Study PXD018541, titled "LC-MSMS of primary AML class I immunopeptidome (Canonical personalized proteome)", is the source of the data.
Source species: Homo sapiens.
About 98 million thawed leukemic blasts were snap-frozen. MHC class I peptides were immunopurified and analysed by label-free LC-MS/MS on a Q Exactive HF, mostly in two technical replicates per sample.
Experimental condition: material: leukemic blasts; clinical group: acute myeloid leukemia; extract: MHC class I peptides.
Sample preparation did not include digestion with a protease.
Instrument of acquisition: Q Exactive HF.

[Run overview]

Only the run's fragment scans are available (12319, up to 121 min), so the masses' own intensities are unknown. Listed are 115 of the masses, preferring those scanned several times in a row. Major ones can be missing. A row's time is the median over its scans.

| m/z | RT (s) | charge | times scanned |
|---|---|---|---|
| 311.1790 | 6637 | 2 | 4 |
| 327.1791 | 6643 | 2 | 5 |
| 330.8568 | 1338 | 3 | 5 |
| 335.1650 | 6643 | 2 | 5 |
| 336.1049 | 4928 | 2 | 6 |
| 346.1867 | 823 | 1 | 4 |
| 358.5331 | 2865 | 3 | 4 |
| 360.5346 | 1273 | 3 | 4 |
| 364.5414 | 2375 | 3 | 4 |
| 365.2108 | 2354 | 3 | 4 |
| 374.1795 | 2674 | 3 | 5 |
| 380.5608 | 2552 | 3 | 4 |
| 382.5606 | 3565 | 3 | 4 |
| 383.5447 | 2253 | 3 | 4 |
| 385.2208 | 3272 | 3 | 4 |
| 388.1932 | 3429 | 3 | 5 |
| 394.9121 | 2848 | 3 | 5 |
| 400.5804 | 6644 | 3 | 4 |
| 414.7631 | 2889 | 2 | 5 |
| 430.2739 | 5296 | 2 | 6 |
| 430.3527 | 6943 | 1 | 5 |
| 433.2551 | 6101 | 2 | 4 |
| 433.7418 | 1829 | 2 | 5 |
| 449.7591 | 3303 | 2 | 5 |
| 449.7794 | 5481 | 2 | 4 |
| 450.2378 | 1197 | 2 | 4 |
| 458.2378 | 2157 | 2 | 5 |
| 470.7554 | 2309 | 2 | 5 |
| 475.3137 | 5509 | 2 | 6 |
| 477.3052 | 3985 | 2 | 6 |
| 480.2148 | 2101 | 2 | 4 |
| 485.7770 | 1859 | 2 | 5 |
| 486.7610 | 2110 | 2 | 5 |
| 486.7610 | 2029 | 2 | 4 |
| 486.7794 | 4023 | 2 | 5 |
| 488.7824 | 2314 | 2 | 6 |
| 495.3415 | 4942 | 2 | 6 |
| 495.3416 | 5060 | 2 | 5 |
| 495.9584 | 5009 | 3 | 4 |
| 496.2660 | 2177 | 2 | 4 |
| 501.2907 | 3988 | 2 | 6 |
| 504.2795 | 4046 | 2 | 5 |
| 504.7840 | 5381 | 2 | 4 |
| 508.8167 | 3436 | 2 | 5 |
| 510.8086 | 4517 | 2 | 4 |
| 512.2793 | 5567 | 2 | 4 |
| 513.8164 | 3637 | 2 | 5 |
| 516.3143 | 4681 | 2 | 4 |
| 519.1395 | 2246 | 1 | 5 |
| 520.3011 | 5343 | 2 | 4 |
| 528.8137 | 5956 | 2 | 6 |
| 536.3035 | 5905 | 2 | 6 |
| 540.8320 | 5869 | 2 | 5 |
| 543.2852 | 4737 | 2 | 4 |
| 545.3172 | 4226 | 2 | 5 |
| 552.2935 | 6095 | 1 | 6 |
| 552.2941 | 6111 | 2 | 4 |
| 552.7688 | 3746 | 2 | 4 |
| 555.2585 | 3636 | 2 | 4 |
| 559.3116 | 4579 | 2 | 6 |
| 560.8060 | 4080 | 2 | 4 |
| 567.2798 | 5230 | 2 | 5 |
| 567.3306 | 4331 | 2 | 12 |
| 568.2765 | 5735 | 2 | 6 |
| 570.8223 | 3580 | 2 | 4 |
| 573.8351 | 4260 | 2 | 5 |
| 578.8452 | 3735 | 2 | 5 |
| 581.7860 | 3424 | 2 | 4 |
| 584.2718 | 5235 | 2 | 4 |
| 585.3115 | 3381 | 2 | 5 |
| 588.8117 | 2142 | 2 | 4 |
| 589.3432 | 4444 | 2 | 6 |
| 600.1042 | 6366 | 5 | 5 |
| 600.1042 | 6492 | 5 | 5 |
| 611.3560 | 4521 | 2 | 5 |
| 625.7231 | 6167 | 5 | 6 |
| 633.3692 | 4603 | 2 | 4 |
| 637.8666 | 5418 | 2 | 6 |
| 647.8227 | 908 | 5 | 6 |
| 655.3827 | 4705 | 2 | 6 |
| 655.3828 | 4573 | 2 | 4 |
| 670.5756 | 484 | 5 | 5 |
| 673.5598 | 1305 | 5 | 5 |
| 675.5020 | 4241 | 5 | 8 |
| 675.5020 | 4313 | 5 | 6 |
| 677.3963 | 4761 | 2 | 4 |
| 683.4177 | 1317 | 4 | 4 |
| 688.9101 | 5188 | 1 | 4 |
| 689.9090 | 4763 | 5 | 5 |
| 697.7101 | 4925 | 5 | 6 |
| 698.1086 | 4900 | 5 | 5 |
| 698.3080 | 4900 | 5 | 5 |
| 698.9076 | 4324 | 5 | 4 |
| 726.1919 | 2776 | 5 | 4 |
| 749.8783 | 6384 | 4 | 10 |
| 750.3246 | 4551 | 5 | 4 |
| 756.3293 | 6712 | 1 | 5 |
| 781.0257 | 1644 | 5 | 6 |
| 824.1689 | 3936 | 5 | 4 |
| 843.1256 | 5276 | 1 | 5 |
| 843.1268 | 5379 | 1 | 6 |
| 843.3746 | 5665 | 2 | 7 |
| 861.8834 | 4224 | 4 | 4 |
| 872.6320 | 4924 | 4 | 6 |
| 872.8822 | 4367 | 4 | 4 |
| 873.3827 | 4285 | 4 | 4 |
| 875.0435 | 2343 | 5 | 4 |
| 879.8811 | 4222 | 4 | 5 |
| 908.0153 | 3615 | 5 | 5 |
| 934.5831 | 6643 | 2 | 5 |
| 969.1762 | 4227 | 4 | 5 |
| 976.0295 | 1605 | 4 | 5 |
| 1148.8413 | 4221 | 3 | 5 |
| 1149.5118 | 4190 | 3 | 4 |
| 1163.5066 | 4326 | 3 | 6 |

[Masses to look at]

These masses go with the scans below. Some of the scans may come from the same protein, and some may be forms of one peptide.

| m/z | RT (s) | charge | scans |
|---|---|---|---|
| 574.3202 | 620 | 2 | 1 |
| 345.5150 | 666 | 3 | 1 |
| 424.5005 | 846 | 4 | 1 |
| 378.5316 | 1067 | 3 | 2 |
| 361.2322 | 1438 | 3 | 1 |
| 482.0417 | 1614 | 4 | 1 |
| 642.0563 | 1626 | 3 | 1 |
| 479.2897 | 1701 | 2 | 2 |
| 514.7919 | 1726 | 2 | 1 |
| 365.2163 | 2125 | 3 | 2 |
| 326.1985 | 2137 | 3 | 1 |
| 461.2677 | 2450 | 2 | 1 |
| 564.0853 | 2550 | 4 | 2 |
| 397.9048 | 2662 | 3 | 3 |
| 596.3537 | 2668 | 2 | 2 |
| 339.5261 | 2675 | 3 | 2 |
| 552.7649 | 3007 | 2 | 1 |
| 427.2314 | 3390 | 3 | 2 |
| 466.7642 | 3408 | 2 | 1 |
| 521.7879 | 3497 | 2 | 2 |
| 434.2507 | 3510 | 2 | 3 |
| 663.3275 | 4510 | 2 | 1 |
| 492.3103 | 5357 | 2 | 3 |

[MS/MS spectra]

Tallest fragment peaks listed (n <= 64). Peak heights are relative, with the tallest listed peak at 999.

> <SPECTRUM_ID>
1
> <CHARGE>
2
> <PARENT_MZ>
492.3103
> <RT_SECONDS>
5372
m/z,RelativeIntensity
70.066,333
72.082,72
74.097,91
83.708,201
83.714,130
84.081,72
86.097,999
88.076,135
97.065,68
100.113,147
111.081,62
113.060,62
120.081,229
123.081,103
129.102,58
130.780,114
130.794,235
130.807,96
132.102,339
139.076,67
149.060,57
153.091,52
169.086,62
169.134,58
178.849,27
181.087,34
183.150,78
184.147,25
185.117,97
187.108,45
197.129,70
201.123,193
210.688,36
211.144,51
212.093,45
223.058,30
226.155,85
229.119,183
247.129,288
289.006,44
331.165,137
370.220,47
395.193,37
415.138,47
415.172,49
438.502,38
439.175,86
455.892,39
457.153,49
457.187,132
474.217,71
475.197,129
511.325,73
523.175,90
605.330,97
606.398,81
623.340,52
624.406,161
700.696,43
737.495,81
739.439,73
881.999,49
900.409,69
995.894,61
Proposed peptides: {"LPKATILDL": 0.95}
Interpreted peaks:
mz,ion
70.07,immonium P
84.08,immonium K-NH3
86.10,immonium L/I
132.10,y_1
183.15,a_2
197.13,b_4-NH3 2+
211.14,b_2
229.12,y_2-H2O
247.13,y_2
511.33,b_5
606.40,b_6-H2O
624.41,b_6
737.50,b_7

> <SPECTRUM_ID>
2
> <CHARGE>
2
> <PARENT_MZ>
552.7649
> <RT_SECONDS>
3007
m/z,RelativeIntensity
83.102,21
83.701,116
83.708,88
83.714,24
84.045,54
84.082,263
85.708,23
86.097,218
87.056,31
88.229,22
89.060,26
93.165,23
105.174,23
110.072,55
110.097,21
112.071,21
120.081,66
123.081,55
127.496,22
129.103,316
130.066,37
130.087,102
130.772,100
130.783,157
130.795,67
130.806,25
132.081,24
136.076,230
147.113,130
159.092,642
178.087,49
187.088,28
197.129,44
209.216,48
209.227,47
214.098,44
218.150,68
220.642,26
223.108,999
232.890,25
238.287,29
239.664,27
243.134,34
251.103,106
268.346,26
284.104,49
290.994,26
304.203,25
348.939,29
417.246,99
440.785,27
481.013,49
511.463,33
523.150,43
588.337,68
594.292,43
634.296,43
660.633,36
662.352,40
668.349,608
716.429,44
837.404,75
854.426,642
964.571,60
Proposed peptides: {"SYWNHREL": 0.40, "something else": 0.60}
Interpreted peaks:
mz,ion
84.05,immonium E-H2O
86.10,immonium L/I
87.06,immonium N
110.07,immonium H
136.08,immonium Y
159.09,immonium W
223.11,a_2
243.13,y_2-H2O
251.10,b_2
417.25,y_3
594.29,int. WNHR
668.35,y_5
837.40,y_6-NH3
854.43,y_6

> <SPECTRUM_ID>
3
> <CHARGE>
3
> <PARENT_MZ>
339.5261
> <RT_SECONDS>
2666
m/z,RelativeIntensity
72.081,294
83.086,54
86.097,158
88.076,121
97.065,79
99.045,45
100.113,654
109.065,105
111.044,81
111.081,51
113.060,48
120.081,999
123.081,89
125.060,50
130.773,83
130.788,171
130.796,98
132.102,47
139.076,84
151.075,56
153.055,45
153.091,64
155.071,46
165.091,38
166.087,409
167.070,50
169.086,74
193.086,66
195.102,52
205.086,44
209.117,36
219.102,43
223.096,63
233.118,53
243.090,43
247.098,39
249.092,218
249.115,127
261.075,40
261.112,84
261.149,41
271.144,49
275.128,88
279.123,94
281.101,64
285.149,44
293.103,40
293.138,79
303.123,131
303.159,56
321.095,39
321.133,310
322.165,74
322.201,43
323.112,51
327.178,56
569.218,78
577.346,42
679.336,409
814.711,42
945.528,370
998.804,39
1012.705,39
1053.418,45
Proposed peptides: {"APRDGRVVF": 0.98}
Interpreted peaks:
mz,ion
72.08,immonium V
120.08,immonium F
166.09,y_1
327.18,b_6 2+
577.35,y_5
945.53,y_8

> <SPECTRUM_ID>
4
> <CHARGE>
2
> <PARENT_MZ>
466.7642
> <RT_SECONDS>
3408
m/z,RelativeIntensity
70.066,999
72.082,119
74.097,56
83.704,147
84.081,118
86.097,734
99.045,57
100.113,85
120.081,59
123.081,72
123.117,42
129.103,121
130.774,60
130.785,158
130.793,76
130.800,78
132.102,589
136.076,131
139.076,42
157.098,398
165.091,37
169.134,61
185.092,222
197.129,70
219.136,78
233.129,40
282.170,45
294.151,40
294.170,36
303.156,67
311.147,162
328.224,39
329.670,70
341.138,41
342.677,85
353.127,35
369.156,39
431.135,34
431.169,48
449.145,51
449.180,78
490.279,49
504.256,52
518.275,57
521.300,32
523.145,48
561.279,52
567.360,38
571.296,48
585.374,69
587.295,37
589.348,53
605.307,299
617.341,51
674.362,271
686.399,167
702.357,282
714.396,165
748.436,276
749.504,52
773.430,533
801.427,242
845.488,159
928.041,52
Proposed peptides: {"SPYRTPVL": 0.99}
Interpreted peaks:
mz,ion
70.07,immonium P
72.08,immonium V
86.10,immonium L/I
132.10,y_1
136.08,immonium Y
157.10,a_2
169.13,int. PV-CO
185.09,b_2
197.13,int. PV
294.15,b_5-H2O 2+
303.16,b_5 2+
328.22,y_3
342.68,b_6-H2O 2+
504.26,b_4
518.28,int. PYRT
567.36,y_5-H2O
585.37,y_5
587.30,b_5-H2O
605.31,b_5
674.36,a_6
702.36,b_6
714.40,int. PYRTPV
748.44,y_6
773.43,a_7
801.43,b_7
845.49,y_7

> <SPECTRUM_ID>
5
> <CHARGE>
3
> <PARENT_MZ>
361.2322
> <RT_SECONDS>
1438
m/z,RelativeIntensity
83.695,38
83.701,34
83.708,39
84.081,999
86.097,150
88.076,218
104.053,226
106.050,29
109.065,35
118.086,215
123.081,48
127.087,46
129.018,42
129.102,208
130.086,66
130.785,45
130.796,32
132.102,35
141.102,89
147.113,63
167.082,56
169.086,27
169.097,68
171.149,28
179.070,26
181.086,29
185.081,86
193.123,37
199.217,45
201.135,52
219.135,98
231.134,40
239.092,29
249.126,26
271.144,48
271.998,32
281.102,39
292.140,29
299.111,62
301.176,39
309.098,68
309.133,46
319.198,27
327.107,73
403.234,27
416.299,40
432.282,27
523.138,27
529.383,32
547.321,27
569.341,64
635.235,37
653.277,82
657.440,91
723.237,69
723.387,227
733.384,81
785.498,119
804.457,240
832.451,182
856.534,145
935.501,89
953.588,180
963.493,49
Proposed peptides: {"KPAQQLRKL": 0.90}
Interpreted peaks:
mz,ion
84.08,immonium K-NH3
86.10,immonium L/I
132.10,y_1
403.23,b_7-NH3 2+
416.30,y_3
529.38,y_4
657.44,y_5
785.50,y_6
856.53,y_7
953.59,y_8

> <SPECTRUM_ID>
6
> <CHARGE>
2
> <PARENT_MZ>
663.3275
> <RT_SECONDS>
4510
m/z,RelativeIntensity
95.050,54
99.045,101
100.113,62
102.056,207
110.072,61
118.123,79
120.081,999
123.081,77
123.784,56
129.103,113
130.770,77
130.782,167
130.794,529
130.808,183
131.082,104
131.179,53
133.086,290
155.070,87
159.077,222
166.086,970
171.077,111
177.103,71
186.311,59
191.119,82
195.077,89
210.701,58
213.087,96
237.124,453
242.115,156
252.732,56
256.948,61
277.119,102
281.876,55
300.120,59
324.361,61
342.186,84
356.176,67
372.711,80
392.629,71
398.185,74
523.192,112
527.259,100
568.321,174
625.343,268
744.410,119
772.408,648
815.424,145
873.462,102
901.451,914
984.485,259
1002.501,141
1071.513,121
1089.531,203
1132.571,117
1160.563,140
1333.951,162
Proposed peptides: {"SPRNLGFETSAF": 0.99}
Interpreted peaks:
mz,ion
102.06,immonium E
120.08,immonium F
131.08,int. SA-CO
159.08,int. SA
166.09,y_1
237.12,y_2
277.12,int. FE
568.32,b_5
625.34,b_6
744.41,a_7
772.41,b_7
873.46,a_8
901.45,b_8
984.49,b_9-H2O
1002.50,b_9
1071.51,b_10-H2O
1089.53,b_10
1132.57,a_11
1160.56,b_11

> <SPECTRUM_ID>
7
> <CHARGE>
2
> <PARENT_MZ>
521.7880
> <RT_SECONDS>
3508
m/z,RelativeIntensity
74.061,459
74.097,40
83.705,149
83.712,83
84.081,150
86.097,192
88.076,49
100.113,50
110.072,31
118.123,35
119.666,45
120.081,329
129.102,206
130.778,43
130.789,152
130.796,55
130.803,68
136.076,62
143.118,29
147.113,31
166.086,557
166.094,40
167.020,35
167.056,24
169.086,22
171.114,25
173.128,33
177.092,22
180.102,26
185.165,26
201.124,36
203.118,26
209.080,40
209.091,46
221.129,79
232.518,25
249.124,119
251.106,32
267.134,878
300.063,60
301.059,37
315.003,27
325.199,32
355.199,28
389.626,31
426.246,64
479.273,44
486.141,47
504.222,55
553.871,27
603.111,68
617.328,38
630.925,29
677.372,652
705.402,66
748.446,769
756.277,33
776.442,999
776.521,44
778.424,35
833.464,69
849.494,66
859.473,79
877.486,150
Proposed peptides: {"APRTPPGVTF": 0.99}
Interpreted peaks:
mz,ion
74.06,immonium T
120.08,immonium F
166.09,y_1
173.13,int. VT-CO
201.12,int. VT
249.12,y_2-H2O
267.13,y_2
325.20,b_3
355.20,int. PGVT
426.25,b_4
617.33,y_6
677.37,b_7
748.45,a_8
776.44,b_8
849.49,a_9
859.47,b_9-H2O
877.49,b_9

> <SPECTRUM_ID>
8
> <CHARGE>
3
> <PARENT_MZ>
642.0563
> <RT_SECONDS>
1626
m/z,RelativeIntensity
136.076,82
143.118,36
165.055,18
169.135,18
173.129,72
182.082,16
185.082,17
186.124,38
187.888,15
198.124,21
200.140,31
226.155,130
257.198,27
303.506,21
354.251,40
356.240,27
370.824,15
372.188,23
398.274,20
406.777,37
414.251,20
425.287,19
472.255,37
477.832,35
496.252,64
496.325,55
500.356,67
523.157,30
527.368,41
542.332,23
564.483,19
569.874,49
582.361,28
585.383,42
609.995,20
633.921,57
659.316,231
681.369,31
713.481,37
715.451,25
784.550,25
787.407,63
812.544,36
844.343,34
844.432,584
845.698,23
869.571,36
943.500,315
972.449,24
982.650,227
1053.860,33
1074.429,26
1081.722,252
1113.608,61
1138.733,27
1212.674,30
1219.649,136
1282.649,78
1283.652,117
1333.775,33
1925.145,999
Proposed peptides: {"AKRTKKVGIVGKYGTRY-[Amidated]": 0.99}
Interpreted peaks:
mz,ion
136.08,immonium Y
200.14,b_2
356.24,b_3
398.27,int. KVGI
406.78,b_7 2+
569.87,b_11 2+
585.38,b_5
633.92,b_12 2+
713.48,b_6
715.45,b_13 2+
784.55,a_7
812.54,b_7
869.57,b_8
982.65,b_9
1081.72,b_10
1138.73,b_11

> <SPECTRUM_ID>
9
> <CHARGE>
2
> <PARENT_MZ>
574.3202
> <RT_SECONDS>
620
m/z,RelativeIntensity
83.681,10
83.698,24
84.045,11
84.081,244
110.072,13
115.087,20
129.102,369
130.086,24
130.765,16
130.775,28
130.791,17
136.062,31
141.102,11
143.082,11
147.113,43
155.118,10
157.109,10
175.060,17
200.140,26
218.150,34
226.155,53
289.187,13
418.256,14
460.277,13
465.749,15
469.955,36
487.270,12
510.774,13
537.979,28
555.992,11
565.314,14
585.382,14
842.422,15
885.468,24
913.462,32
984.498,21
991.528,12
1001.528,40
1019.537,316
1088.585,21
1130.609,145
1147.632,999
Proposed peptides: {"RFREQAAAAK": 0.90}
Interpreted peaks:
mz,ion
84.05,immonium E-H2O
84.08,immonium K-NH3
129.10,y_1-H2O
130.09,y_1-NH3
147.11,y_1
200.14,y_2-H2O
218.15,y_2
289.19,y_3
460.28,b_3
465.75,b_8 2+
487.27,y_9-H2O 2+
565.31,precursor-H2O 2+
842.42,b_7-NH3
913.46,b_8-NH3
984.50,b_9-NH3
991.53,y_9
1001.53,b_9
1147.63,precursor

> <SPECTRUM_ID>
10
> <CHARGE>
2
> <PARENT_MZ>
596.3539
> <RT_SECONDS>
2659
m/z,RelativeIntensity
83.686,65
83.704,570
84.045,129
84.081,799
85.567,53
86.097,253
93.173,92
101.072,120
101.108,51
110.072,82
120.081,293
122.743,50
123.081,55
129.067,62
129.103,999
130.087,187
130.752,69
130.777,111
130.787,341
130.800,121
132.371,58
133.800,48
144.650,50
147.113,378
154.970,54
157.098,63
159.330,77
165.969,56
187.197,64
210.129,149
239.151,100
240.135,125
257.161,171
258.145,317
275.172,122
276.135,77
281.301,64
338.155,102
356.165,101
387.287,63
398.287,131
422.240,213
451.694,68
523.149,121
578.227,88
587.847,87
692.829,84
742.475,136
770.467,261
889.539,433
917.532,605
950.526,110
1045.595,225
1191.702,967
Proposed peptides: {"KLRQPFFQK": 0.99}
Interpreted peaks:
mz,ion
84.05,immonium Q-NH3
84.08,immonium K-NH3
86.10,immonium L/I
101.07,immonium Q
101.11,a_1
120.08,immonium F
129.10,y_1-H2O
130.09,y_1-NH3
147.11,y_1
257.16,y_2-H2O
258.15,y_2-NH3
275.17,y_2
398.29,b_3
422.24,y_3
587.85,precursor-NH3 2+
742.48,a_6
770.47,b_6
889.54,a_7
917.53,b_7
950.53,y_7
1045.60,b_8
1191.70,precursor

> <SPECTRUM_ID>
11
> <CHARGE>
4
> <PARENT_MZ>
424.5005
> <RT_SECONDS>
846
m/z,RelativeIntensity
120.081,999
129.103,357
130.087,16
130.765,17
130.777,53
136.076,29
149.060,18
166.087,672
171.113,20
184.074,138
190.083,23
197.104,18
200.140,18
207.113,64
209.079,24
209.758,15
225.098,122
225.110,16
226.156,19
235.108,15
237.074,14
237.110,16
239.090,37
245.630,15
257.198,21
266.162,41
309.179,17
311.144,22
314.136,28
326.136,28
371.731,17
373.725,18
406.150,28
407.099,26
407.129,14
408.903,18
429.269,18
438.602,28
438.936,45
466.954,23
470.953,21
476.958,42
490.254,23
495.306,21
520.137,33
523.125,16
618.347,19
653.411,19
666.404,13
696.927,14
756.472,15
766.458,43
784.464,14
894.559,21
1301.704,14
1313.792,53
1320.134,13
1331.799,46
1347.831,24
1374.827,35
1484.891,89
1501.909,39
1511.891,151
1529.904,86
Proposed peptides: {"HSHKKKKIRTSPTF": 0.99}
Interpreted peaks:
mz,ion
120.08,immonium F
166.09,y_1
197.10,a_2
225.10,b_2
245.63,b_4 2+
257.20,int. KK
266.16,int. HK
373.73,b_6 2+
476.96,b_12 3+
490.25,b_4
618.35,b_5
666.40,b_11 2+
1313.79,b_11-H2O
1331.80,b_11
1501.91,a_13
1511.89,b_13-H2O
1529.90,b_13

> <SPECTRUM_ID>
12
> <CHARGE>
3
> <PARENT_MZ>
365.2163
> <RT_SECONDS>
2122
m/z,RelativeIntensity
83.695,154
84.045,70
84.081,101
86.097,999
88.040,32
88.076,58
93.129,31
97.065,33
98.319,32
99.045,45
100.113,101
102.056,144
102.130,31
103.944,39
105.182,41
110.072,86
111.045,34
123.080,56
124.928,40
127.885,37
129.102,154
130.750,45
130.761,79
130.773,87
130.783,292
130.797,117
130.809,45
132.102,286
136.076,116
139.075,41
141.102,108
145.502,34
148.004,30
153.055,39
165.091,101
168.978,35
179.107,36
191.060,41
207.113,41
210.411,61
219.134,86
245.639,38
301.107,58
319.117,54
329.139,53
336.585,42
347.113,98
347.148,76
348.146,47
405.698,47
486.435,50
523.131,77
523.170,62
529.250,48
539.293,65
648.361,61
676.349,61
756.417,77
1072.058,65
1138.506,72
Proposed peptides: unidentified

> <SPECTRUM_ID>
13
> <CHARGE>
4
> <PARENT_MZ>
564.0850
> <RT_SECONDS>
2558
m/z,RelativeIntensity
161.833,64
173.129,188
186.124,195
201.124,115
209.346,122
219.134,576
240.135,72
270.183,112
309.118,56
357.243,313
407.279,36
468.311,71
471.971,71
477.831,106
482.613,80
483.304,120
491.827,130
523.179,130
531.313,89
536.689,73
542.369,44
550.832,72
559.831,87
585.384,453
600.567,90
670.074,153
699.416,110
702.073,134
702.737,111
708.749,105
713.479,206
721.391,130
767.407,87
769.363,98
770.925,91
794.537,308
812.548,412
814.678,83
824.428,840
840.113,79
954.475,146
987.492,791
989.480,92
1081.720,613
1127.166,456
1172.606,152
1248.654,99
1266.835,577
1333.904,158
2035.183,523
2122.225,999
Against scan 8, the neutral mass is about 329.16 Da heavier. Shared peaks include that scan's b_5, b_6, b_7 and b_10.
Proposed peptides: {"AKRTKKVGIVGKYGTRYGASL": 0.98}
Interpreted peaks:
mz,ion
186.12,int. GK
201.12,y_2-H2O
219.13,y_2
270.18,int. VGI
357.24,b_6 2+
491.83,b_9 2+
559.83,precursor-NH3 4+
585.38,b_5
713.48,b_6
721.39,y_14 2+
767.41,y_7
770.93,y_15 2+
794.54,b_7-H2O
812.55,b_7
824.43,y_8
987.49,y_9
1081.72,b_10
1127.17,precursor 2+
1172.61,y_11
1266.84,b_12
2035.18,b_19
2122.23,b_20

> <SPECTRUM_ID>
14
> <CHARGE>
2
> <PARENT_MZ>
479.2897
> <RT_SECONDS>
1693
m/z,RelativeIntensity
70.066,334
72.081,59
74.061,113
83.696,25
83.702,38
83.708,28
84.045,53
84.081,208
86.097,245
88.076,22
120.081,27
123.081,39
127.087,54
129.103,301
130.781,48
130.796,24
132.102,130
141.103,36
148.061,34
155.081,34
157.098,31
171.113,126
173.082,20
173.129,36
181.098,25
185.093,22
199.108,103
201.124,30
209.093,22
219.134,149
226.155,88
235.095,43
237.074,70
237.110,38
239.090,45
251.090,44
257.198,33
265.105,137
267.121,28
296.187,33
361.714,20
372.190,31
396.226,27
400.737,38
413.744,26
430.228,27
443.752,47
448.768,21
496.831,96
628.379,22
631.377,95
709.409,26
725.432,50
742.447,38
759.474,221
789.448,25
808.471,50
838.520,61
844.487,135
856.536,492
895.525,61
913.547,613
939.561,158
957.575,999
Proposed peptides: {"TPKKLGNSL": 0.99}
Interpreted peaks:
mz,ion
70.07,immonium P
74.06,a_1
84.08,immonium K-NH3
86.10,immonium L/I
132.10,y_1
171.11,a_2
181.10,b_2-H2O
199.11,b_2
201.12,y_2-H2O
219.13,y_2
361.71,b_7-NH3 2+
372.19,y_4-H2O
413.74,b_8 2+
631.38,y_6
742.45,y_7-NH3
759.47,y_7
808.47,b_8-H2O
838.52,y_8-H2O
957.58,precursor

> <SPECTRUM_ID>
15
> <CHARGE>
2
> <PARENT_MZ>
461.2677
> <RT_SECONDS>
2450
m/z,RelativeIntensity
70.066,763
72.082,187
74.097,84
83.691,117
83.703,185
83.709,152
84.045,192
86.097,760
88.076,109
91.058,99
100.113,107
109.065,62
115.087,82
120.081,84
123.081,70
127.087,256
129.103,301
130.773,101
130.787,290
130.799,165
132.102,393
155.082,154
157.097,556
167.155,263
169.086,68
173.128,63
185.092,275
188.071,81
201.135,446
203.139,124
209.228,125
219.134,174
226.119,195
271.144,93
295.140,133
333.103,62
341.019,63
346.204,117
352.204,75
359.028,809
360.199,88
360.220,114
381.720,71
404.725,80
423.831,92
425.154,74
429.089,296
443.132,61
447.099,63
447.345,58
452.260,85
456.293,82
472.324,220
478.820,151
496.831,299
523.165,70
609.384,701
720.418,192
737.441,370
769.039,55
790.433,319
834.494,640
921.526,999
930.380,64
Proposed peptides: {"SPQHRLAL": 0.99}
Interpreted peaks:
mz,ion
70.07,immonium P
84.05,immonium Q-NH3
86.10,immonium L/I
132.10,y_1
157.10,a_2
185.09,b_2
203.14,y_2
226.12,int. PQ
295.14,b_3-H2O
360.20,b_6 2+
452.26,precursor-H2O 2+
472.32,y_4
609.38,y_5
720.42,y_6-NH3
737.44,y_6
790.43,b_7
834.49,y_7
921.53,precursor

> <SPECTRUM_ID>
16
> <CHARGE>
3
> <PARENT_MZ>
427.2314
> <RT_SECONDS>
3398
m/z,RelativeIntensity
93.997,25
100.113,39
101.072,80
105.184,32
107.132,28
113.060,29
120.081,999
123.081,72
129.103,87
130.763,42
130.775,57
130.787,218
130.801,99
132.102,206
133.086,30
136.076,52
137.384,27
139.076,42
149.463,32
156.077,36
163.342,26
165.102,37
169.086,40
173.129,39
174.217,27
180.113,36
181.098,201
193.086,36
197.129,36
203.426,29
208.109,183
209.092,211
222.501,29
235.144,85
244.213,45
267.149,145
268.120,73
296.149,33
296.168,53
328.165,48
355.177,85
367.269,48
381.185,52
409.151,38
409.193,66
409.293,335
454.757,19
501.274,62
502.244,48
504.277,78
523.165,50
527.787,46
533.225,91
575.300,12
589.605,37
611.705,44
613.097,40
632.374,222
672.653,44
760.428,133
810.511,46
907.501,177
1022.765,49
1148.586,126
Proposed peptides: {"QPFFQKRSEL": 0.99}
Interpreted peaks:
mz,ion
101.07,a_1
120.08,immonium F
132.10,y_1
208.11,b_2-H2O
209.09,b_2-NH3
355.18,b_3-H2O
501.27,b_8-H2O 2+
502.24,b_4-H2O
504.28,y_4
527.79,y_8 2+
632.37,y_5
760.43,y_6
907.50,y_7
1148.59,b_9

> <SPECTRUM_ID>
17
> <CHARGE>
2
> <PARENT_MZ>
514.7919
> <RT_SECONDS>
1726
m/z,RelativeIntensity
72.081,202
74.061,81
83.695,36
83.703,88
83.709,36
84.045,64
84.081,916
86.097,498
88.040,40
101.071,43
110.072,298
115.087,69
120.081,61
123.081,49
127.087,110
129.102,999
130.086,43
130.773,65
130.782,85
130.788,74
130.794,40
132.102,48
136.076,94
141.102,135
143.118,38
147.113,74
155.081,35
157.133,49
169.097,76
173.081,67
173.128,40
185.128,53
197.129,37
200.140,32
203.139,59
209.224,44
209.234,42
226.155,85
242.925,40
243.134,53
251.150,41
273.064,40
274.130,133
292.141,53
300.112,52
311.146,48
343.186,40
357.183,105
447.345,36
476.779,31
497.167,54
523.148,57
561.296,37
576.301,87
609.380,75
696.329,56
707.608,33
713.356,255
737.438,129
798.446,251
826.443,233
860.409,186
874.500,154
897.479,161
Proposed peptides: {"GPHQRHIAL": 0.99}
Interpreted peaks:
mz,ion
84.05,immonium Q-NH3
86.10,immonium L/I
101.07,immonium Q
110.07,immonium H
127.09,a_2
132.10,y_1
155.08,b_2
185.13,y_2-H2O
203.14,y_2
274.13,b_3-H2O
292.14,b_3
357.18,b_6 2+
576.30,b_5
609.38,y_5
696.33,b_6-NH3
713.36,b_6
737.44,y_6
798.45,a_7
826.44,b_7
874.50,y_7
897.48,b_8

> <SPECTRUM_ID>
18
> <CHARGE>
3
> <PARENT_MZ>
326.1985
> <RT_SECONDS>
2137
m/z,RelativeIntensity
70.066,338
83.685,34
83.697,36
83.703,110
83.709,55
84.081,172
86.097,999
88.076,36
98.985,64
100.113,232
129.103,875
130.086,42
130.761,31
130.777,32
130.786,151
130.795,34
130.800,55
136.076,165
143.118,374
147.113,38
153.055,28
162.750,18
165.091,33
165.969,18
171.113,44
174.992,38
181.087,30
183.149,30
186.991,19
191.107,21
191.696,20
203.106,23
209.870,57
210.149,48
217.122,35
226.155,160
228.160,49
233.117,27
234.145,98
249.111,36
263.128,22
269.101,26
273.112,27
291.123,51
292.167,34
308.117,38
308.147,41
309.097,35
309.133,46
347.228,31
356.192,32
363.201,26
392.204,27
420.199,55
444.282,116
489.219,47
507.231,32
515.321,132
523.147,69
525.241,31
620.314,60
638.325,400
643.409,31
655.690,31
Proposed peptides: {"GLYKAPLSK": 0.99}
Interpreted peaks:
mz,ion
70.07,immonium P
84.08,immonium K-NH3
86.10,immonium L/I
129.10,y_1-H2O
130.09,y_1-NH3
136.08,immonium Y
143.12,a_2
147.11,y_1
171.11,b_2
234.15,y_2
347.23,y_3
363.20,int. YKA
444.28,y_4
515.32,y_5
643.41,y_6

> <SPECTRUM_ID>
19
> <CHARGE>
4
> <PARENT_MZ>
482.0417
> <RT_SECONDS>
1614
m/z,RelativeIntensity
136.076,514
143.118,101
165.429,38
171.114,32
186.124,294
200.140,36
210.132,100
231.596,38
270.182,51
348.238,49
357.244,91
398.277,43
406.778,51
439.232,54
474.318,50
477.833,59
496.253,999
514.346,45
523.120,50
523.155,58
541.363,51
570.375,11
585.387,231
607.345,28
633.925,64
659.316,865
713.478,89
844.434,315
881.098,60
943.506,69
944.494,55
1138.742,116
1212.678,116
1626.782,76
Against scan 8, the neutral mass is about 0.99 Da heavier. The peaks in common include scan 8's b_2, b_5, b_6, b_7 2+, b_11 and b_12 2+.
Proposed peptides: {"AKRTKKVGIVGKYGTRY": 0.99}
Interpreted peaks:
mz,ion
136.08,immonium Y
143.12,int. GI-CO
171.11,int. GI
186.12,int. GK
200.14,b_2
270.18,int. VGI
348.24,b_6-H2O 2+
357.24,b_6 2+
398.28,int. KVGI
406.78,b_7 2+
439.23,y_3
496.25,y_4
514.35,int. KRTK
541.36,b_10 2+
585.39,b_5
633.93,b_12 2+
659.32,y_5
713.48,b_6
844.43,y_7
943.51,y_8
1138.74,b_11
1212.68,y_11

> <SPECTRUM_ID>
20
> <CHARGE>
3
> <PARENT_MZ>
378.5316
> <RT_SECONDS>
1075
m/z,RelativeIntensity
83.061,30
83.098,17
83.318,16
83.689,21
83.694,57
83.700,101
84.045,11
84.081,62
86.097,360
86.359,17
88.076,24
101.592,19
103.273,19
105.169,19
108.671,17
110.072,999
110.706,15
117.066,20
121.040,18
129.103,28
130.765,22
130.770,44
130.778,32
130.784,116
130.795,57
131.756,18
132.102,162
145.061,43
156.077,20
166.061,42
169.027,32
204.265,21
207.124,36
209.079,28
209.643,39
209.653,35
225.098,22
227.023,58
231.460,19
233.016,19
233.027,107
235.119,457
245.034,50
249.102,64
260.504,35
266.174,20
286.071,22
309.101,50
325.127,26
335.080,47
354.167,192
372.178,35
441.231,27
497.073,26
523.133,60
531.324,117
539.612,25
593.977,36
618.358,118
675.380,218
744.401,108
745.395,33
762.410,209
Proposed peptides: {"HPHSGSGRSVL": 0.99}
Interpreted peaks:
mz,ion
86.10,immonium L/I
110.07,immonium H
117.07,int. SG-CO
132.10,y_1
145.06,int. SG
207.12,a_2
225.10,int. HS
235.12,b_2
354.17,b_3-H2O
372.18,b_3
441.23,y_9-H2O 2+
531.32,y_5
618.36,y_6
675.38,y_7
744.40,y_8-H2O
762.41,y_8

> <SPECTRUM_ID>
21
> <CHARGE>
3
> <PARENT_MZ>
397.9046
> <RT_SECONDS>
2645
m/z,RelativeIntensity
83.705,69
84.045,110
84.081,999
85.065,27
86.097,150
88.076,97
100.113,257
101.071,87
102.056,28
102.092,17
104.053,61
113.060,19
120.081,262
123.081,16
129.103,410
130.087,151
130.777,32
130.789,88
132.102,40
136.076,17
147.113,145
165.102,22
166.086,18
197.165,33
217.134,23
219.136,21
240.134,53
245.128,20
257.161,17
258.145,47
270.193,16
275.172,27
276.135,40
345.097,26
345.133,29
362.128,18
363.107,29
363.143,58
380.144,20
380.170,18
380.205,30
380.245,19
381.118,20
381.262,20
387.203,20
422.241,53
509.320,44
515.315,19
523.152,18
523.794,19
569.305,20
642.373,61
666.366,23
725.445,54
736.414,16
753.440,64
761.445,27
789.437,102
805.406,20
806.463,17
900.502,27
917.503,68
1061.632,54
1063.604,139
The same neutral mass as scan 10, at another charge and at about the same time. Shared peaks include scan 10's y_1, y_2 and y_3.
Proposed peptides: {"KLRQPFFQK": 0.99}
Interpreted peaks:
mz,ion
84.05,immonium Q-NH3
84.08,immonium K-NH3
86.10,immonium L/I
101.07,immonium Q
120.08,immonium F
129.10,y_1-H2O
130.09,y_1-NH3
147.11,y_1
257.16,y_2-H2O
258.15,y_2-NH3
275.17,y_2
381.26,b_3-NH3
422.24,y_3
509.32,b_4-NH3
523.79,y_8-NH3 2+
569.31,y_4
666.37,y_5
753.44,b_6-NH3
900.50,b_7-NH3
1063.60,y_8

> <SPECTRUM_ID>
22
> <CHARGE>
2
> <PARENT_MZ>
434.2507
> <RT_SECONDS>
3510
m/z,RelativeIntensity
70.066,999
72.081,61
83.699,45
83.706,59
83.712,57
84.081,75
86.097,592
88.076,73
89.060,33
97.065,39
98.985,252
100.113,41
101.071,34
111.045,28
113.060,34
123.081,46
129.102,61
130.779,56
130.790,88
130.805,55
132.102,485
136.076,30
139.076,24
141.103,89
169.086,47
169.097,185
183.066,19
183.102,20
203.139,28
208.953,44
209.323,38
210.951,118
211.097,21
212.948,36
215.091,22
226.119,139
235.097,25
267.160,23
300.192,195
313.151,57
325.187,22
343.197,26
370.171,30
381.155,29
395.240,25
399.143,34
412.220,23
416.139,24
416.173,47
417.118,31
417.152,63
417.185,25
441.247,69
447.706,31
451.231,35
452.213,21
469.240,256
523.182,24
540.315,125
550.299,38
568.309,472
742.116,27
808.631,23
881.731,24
Proposed peptides: {"VPQSGVPAL": 0.90, "VPGAGSVPAI": 0.05}
More than one sequence is compatible with the scan.
Interpreted peaks for the leading candidate:
mz,ion
70.07,immonium P
72.08,immonium V
86.10,immonium L/I
101.07,immonium Q
132.10,y_1
141.10,int. PA-CO
169.10,int. PA
203.14,y_2
226.12,int. PQ
300.19,y_3
313.15,int. PQS
325.19,b_3
370.17,int. PQSG
412.22,b_4
441.25,a_5
451.23,b_5-H2O
452.21,b_5-NH3
469.24,b_5
540.32,a_6
550.30,b_6-H2O
568.31,b_6

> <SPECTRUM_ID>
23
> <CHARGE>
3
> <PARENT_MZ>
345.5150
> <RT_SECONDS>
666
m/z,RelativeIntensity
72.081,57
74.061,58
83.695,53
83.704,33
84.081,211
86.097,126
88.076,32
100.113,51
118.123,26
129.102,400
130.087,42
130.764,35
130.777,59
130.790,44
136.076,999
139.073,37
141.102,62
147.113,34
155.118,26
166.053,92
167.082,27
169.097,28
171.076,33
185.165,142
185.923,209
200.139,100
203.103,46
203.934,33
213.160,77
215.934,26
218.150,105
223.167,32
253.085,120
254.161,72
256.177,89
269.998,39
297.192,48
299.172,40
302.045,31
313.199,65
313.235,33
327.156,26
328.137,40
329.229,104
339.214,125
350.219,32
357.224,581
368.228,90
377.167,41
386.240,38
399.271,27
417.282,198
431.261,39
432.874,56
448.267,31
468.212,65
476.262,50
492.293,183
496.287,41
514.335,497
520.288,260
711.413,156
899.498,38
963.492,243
Proposed peptides: {"APRIESKSM[Oxidation]": 0.90}
Interpreted peaks:
mz,ion
84.08,immonium K-NH3
86.10,immonium L/I
141.10,a_2
166.05,y_1
169.10,b_2
253.09,y_2
468.21,y_4
899.50,y_8-CH4SO
963.49,y_8
Probably mixed in: RVTYPAKAK (3+, m/z 345.21): y_1 147.11, y_2 218.15, b_2 256.18, b_3 357.22, y_4 417.28, y_5 514.34, b_4 520.29

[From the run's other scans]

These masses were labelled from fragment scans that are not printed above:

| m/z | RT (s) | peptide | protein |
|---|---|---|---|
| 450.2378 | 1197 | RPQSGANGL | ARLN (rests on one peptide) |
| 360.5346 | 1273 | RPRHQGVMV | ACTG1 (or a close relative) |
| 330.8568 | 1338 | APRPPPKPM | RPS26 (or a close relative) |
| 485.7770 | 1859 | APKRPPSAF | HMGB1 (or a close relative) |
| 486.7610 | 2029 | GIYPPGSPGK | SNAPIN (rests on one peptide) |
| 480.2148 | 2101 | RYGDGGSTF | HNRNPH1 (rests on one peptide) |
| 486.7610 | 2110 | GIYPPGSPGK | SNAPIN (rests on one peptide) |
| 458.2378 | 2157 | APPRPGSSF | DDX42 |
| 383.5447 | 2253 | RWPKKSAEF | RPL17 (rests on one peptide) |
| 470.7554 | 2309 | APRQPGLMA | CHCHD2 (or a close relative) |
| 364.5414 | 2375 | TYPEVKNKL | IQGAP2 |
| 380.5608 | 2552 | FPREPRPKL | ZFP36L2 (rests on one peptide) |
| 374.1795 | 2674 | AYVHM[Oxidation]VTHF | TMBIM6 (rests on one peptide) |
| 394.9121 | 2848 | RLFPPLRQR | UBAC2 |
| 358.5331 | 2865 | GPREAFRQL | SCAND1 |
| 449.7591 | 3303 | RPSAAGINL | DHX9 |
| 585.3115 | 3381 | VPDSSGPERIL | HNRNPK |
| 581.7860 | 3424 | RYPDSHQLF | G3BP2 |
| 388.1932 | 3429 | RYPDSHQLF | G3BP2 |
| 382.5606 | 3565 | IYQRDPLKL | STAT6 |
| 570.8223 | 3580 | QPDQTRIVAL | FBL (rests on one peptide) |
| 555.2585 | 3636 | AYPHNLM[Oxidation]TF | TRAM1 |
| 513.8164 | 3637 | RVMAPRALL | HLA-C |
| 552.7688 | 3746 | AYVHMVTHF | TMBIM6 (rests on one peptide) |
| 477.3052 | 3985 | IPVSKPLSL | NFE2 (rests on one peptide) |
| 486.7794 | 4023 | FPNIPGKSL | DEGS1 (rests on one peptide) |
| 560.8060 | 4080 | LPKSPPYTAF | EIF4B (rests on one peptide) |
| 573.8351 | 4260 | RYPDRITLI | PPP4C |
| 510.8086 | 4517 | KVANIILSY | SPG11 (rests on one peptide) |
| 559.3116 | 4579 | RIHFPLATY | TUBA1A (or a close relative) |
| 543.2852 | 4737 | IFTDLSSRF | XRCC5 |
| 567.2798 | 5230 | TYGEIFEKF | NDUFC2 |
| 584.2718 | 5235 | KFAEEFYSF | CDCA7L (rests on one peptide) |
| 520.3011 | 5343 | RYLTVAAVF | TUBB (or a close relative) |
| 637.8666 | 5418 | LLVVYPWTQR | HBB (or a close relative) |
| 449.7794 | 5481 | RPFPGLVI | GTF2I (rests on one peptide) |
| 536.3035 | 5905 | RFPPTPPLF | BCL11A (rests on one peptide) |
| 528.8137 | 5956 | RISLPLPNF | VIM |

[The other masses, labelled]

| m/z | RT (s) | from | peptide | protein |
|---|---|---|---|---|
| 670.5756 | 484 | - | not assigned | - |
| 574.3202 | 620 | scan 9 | RFREQAAAAK | RCSD1 |
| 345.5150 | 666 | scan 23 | APRIESKSM[Oxidation] | SNX2 |
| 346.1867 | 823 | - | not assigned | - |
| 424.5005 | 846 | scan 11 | HSHKKKKIRTSPTF | RPL23A |
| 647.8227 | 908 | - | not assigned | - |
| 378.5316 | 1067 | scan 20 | HPHSGSGRSVL | SREBF2 |
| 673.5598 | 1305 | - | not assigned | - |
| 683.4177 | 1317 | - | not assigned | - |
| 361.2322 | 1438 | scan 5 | KPAQQLRKL | TRRAP |
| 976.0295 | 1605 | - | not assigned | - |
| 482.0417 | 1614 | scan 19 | AKRTKKVGIVGKYGTRY | RPL37A |
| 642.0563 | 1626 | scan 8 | AKRTKKVGIVGKYGTRY-[Amidated] | RPL37A |
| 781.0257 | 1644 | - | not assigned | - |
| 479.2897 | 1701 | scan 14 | TPKKLGNSL | NUMA1 |
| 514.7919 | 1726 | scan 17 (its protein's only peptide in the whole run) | GPHQRHIAL | POLR1F (rests on one peptide) |
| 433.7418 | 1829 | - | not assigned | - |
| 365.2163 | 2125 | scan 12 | not assigned | - |
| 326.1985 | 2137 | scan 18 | GLYKAPLSK | UBAC2 |
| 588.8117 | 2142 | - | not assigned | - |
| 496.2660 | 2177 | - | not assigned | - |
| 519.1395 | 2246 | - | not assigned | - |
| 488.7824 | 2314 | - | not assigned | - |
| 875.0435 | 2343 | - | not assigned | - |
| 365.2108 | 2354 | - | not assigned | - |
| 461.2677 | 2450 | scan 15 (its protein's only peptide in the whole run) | SPQHRLAL | ARMC5 (rests on one peptide) |
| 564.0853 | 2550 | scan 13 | AKRTKKVGIVGKYGTRYGASL | RPL37A |
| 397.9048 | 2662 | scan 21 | KLRQPFFQK | SET (or a close relative) |
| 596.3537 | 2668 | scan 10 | KLRQPFFQK | SET (or a close relative) |
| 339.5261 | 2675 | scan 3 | APRDGRVVF | SIPA1 |
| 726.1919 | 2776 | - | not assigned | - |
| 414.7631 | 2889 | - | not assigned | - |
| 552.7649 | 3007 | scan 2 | SYWNHREL (only a guess) | CHD4, if the peptide is right |
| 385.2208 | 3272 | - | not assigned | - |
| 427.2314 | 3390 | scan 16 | QPFFQKRSEL | SET (or a close relative) |
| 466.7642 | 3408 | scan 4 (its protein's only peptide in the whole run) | SPYRTPVL | IGSF10 (rests on one peptide) |
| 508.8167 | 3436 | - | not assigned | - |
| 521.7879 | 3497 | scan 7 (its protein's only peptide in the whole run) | APRTPPGVTF | RAB44 (rests on one peptide) |
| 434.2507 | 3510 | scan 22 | VPQSGVPAL | ATXN2L |
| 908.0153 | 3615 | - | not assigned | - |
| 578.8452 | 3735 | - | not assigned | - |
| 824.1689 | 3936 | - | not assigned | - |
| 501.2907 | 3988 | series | likely a PEG-type polymer or detergent, one of a series with steps of C2H4O | - |
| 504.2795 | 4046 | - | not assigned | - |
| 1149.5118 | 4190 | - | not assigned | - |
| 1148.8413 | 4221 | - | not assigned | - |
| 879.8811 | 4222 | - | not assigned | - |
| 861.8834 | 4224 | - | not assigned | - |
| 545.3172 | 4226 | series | likely a PEG-type polymer or detergent, one of a series with steps of C2H4O | - |
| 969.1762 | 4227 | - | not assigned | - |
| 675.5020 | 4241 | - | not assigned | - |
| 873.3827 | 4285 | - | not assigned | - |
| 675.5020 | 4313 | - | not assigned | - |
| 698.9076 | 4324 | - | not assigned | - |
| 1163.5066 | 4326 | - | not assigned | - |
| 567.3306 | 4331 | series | likely a PEG-type polymer or detergent, one of a series with steps of C2H4O | - |
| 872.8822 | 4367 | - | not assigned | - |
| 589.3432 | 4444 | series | likely a PEG-type polymer or detergent, one of a series with steps of C2H4O | - |
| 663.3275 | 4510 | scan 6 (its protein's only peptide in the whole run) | SPRNLGFETSAF | PI4KB (rests on one peptide) |
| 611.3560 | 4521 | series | likely a PEG-type polymer or detergent, one of a series with steps of C2H4O | - |
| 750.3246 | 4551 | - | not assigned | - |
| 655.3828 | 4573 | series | likely a PEG-type polymer or detergent, one of a series with steps of C2H4O | - |
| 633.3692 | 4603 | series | likely a PEG-type polymer or detergent, one of a series with steps of C2H4O | - |
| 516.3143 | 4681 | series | likely a PEG-type polymer or detergent, one of a series with steps of C2H4O | - |
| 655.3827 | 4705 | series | likely a PEG-type polymer or detergent, one of a series with steps of C2H4O | - |
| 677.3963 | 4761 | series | likely a PEG-type polymer or detergent, one of a series with steps of C2H4O | - |
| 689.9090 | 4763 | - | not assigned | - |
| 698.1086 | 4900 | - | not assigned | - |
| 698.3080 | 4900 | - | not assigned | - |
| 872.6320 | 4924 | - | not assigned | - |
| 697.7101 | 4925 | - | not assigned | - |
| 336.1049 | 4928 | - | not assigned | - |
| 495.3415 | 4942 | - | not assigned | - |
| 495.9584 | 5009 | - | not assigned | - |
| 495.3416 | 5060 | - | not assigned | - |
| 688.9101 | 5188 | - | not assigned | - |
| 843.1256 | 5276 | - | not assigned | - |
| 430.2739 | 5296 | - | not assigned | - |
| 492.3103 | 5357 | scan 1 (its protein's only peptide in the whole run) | LPKATILDL | LRRC59 (rests on one peptide) |
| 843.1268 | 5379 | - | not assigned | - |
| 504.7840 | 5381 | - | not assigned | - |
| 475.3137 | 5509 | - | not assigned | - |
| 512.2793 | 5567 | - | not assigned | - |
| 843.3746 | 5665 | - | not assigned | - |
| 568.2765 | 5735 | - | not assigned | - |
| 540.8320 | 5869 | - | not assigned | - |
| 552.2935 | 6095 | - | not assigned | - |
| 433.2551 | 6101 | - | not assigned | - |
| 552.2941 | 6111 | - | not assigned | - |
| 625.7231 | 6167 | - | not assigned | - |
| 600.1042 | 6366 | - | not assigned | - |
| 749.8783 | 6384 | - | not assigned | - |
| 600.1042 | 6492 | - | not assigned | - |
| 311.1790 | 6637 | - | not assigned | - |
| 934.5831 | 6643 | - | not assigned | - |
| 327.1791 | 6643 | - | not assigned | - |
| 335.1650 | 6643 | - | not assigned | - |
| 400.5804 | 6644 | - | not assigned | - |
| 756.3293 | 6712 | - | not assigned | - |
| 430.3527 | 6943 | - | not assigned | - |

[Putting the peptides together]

- Scans 8, 13 and 19: 2 peptides of Large ribosomal subunit protein eL43 (RPL37A, P61513). These scans cover residues 2-22 of its 92 residues.
- Scans 10, 16 and 21: 2 peptides of Protein SET (SET, Q01105). These scans cover residues 75-87 of its 290 residues. Each could also come from a close relative.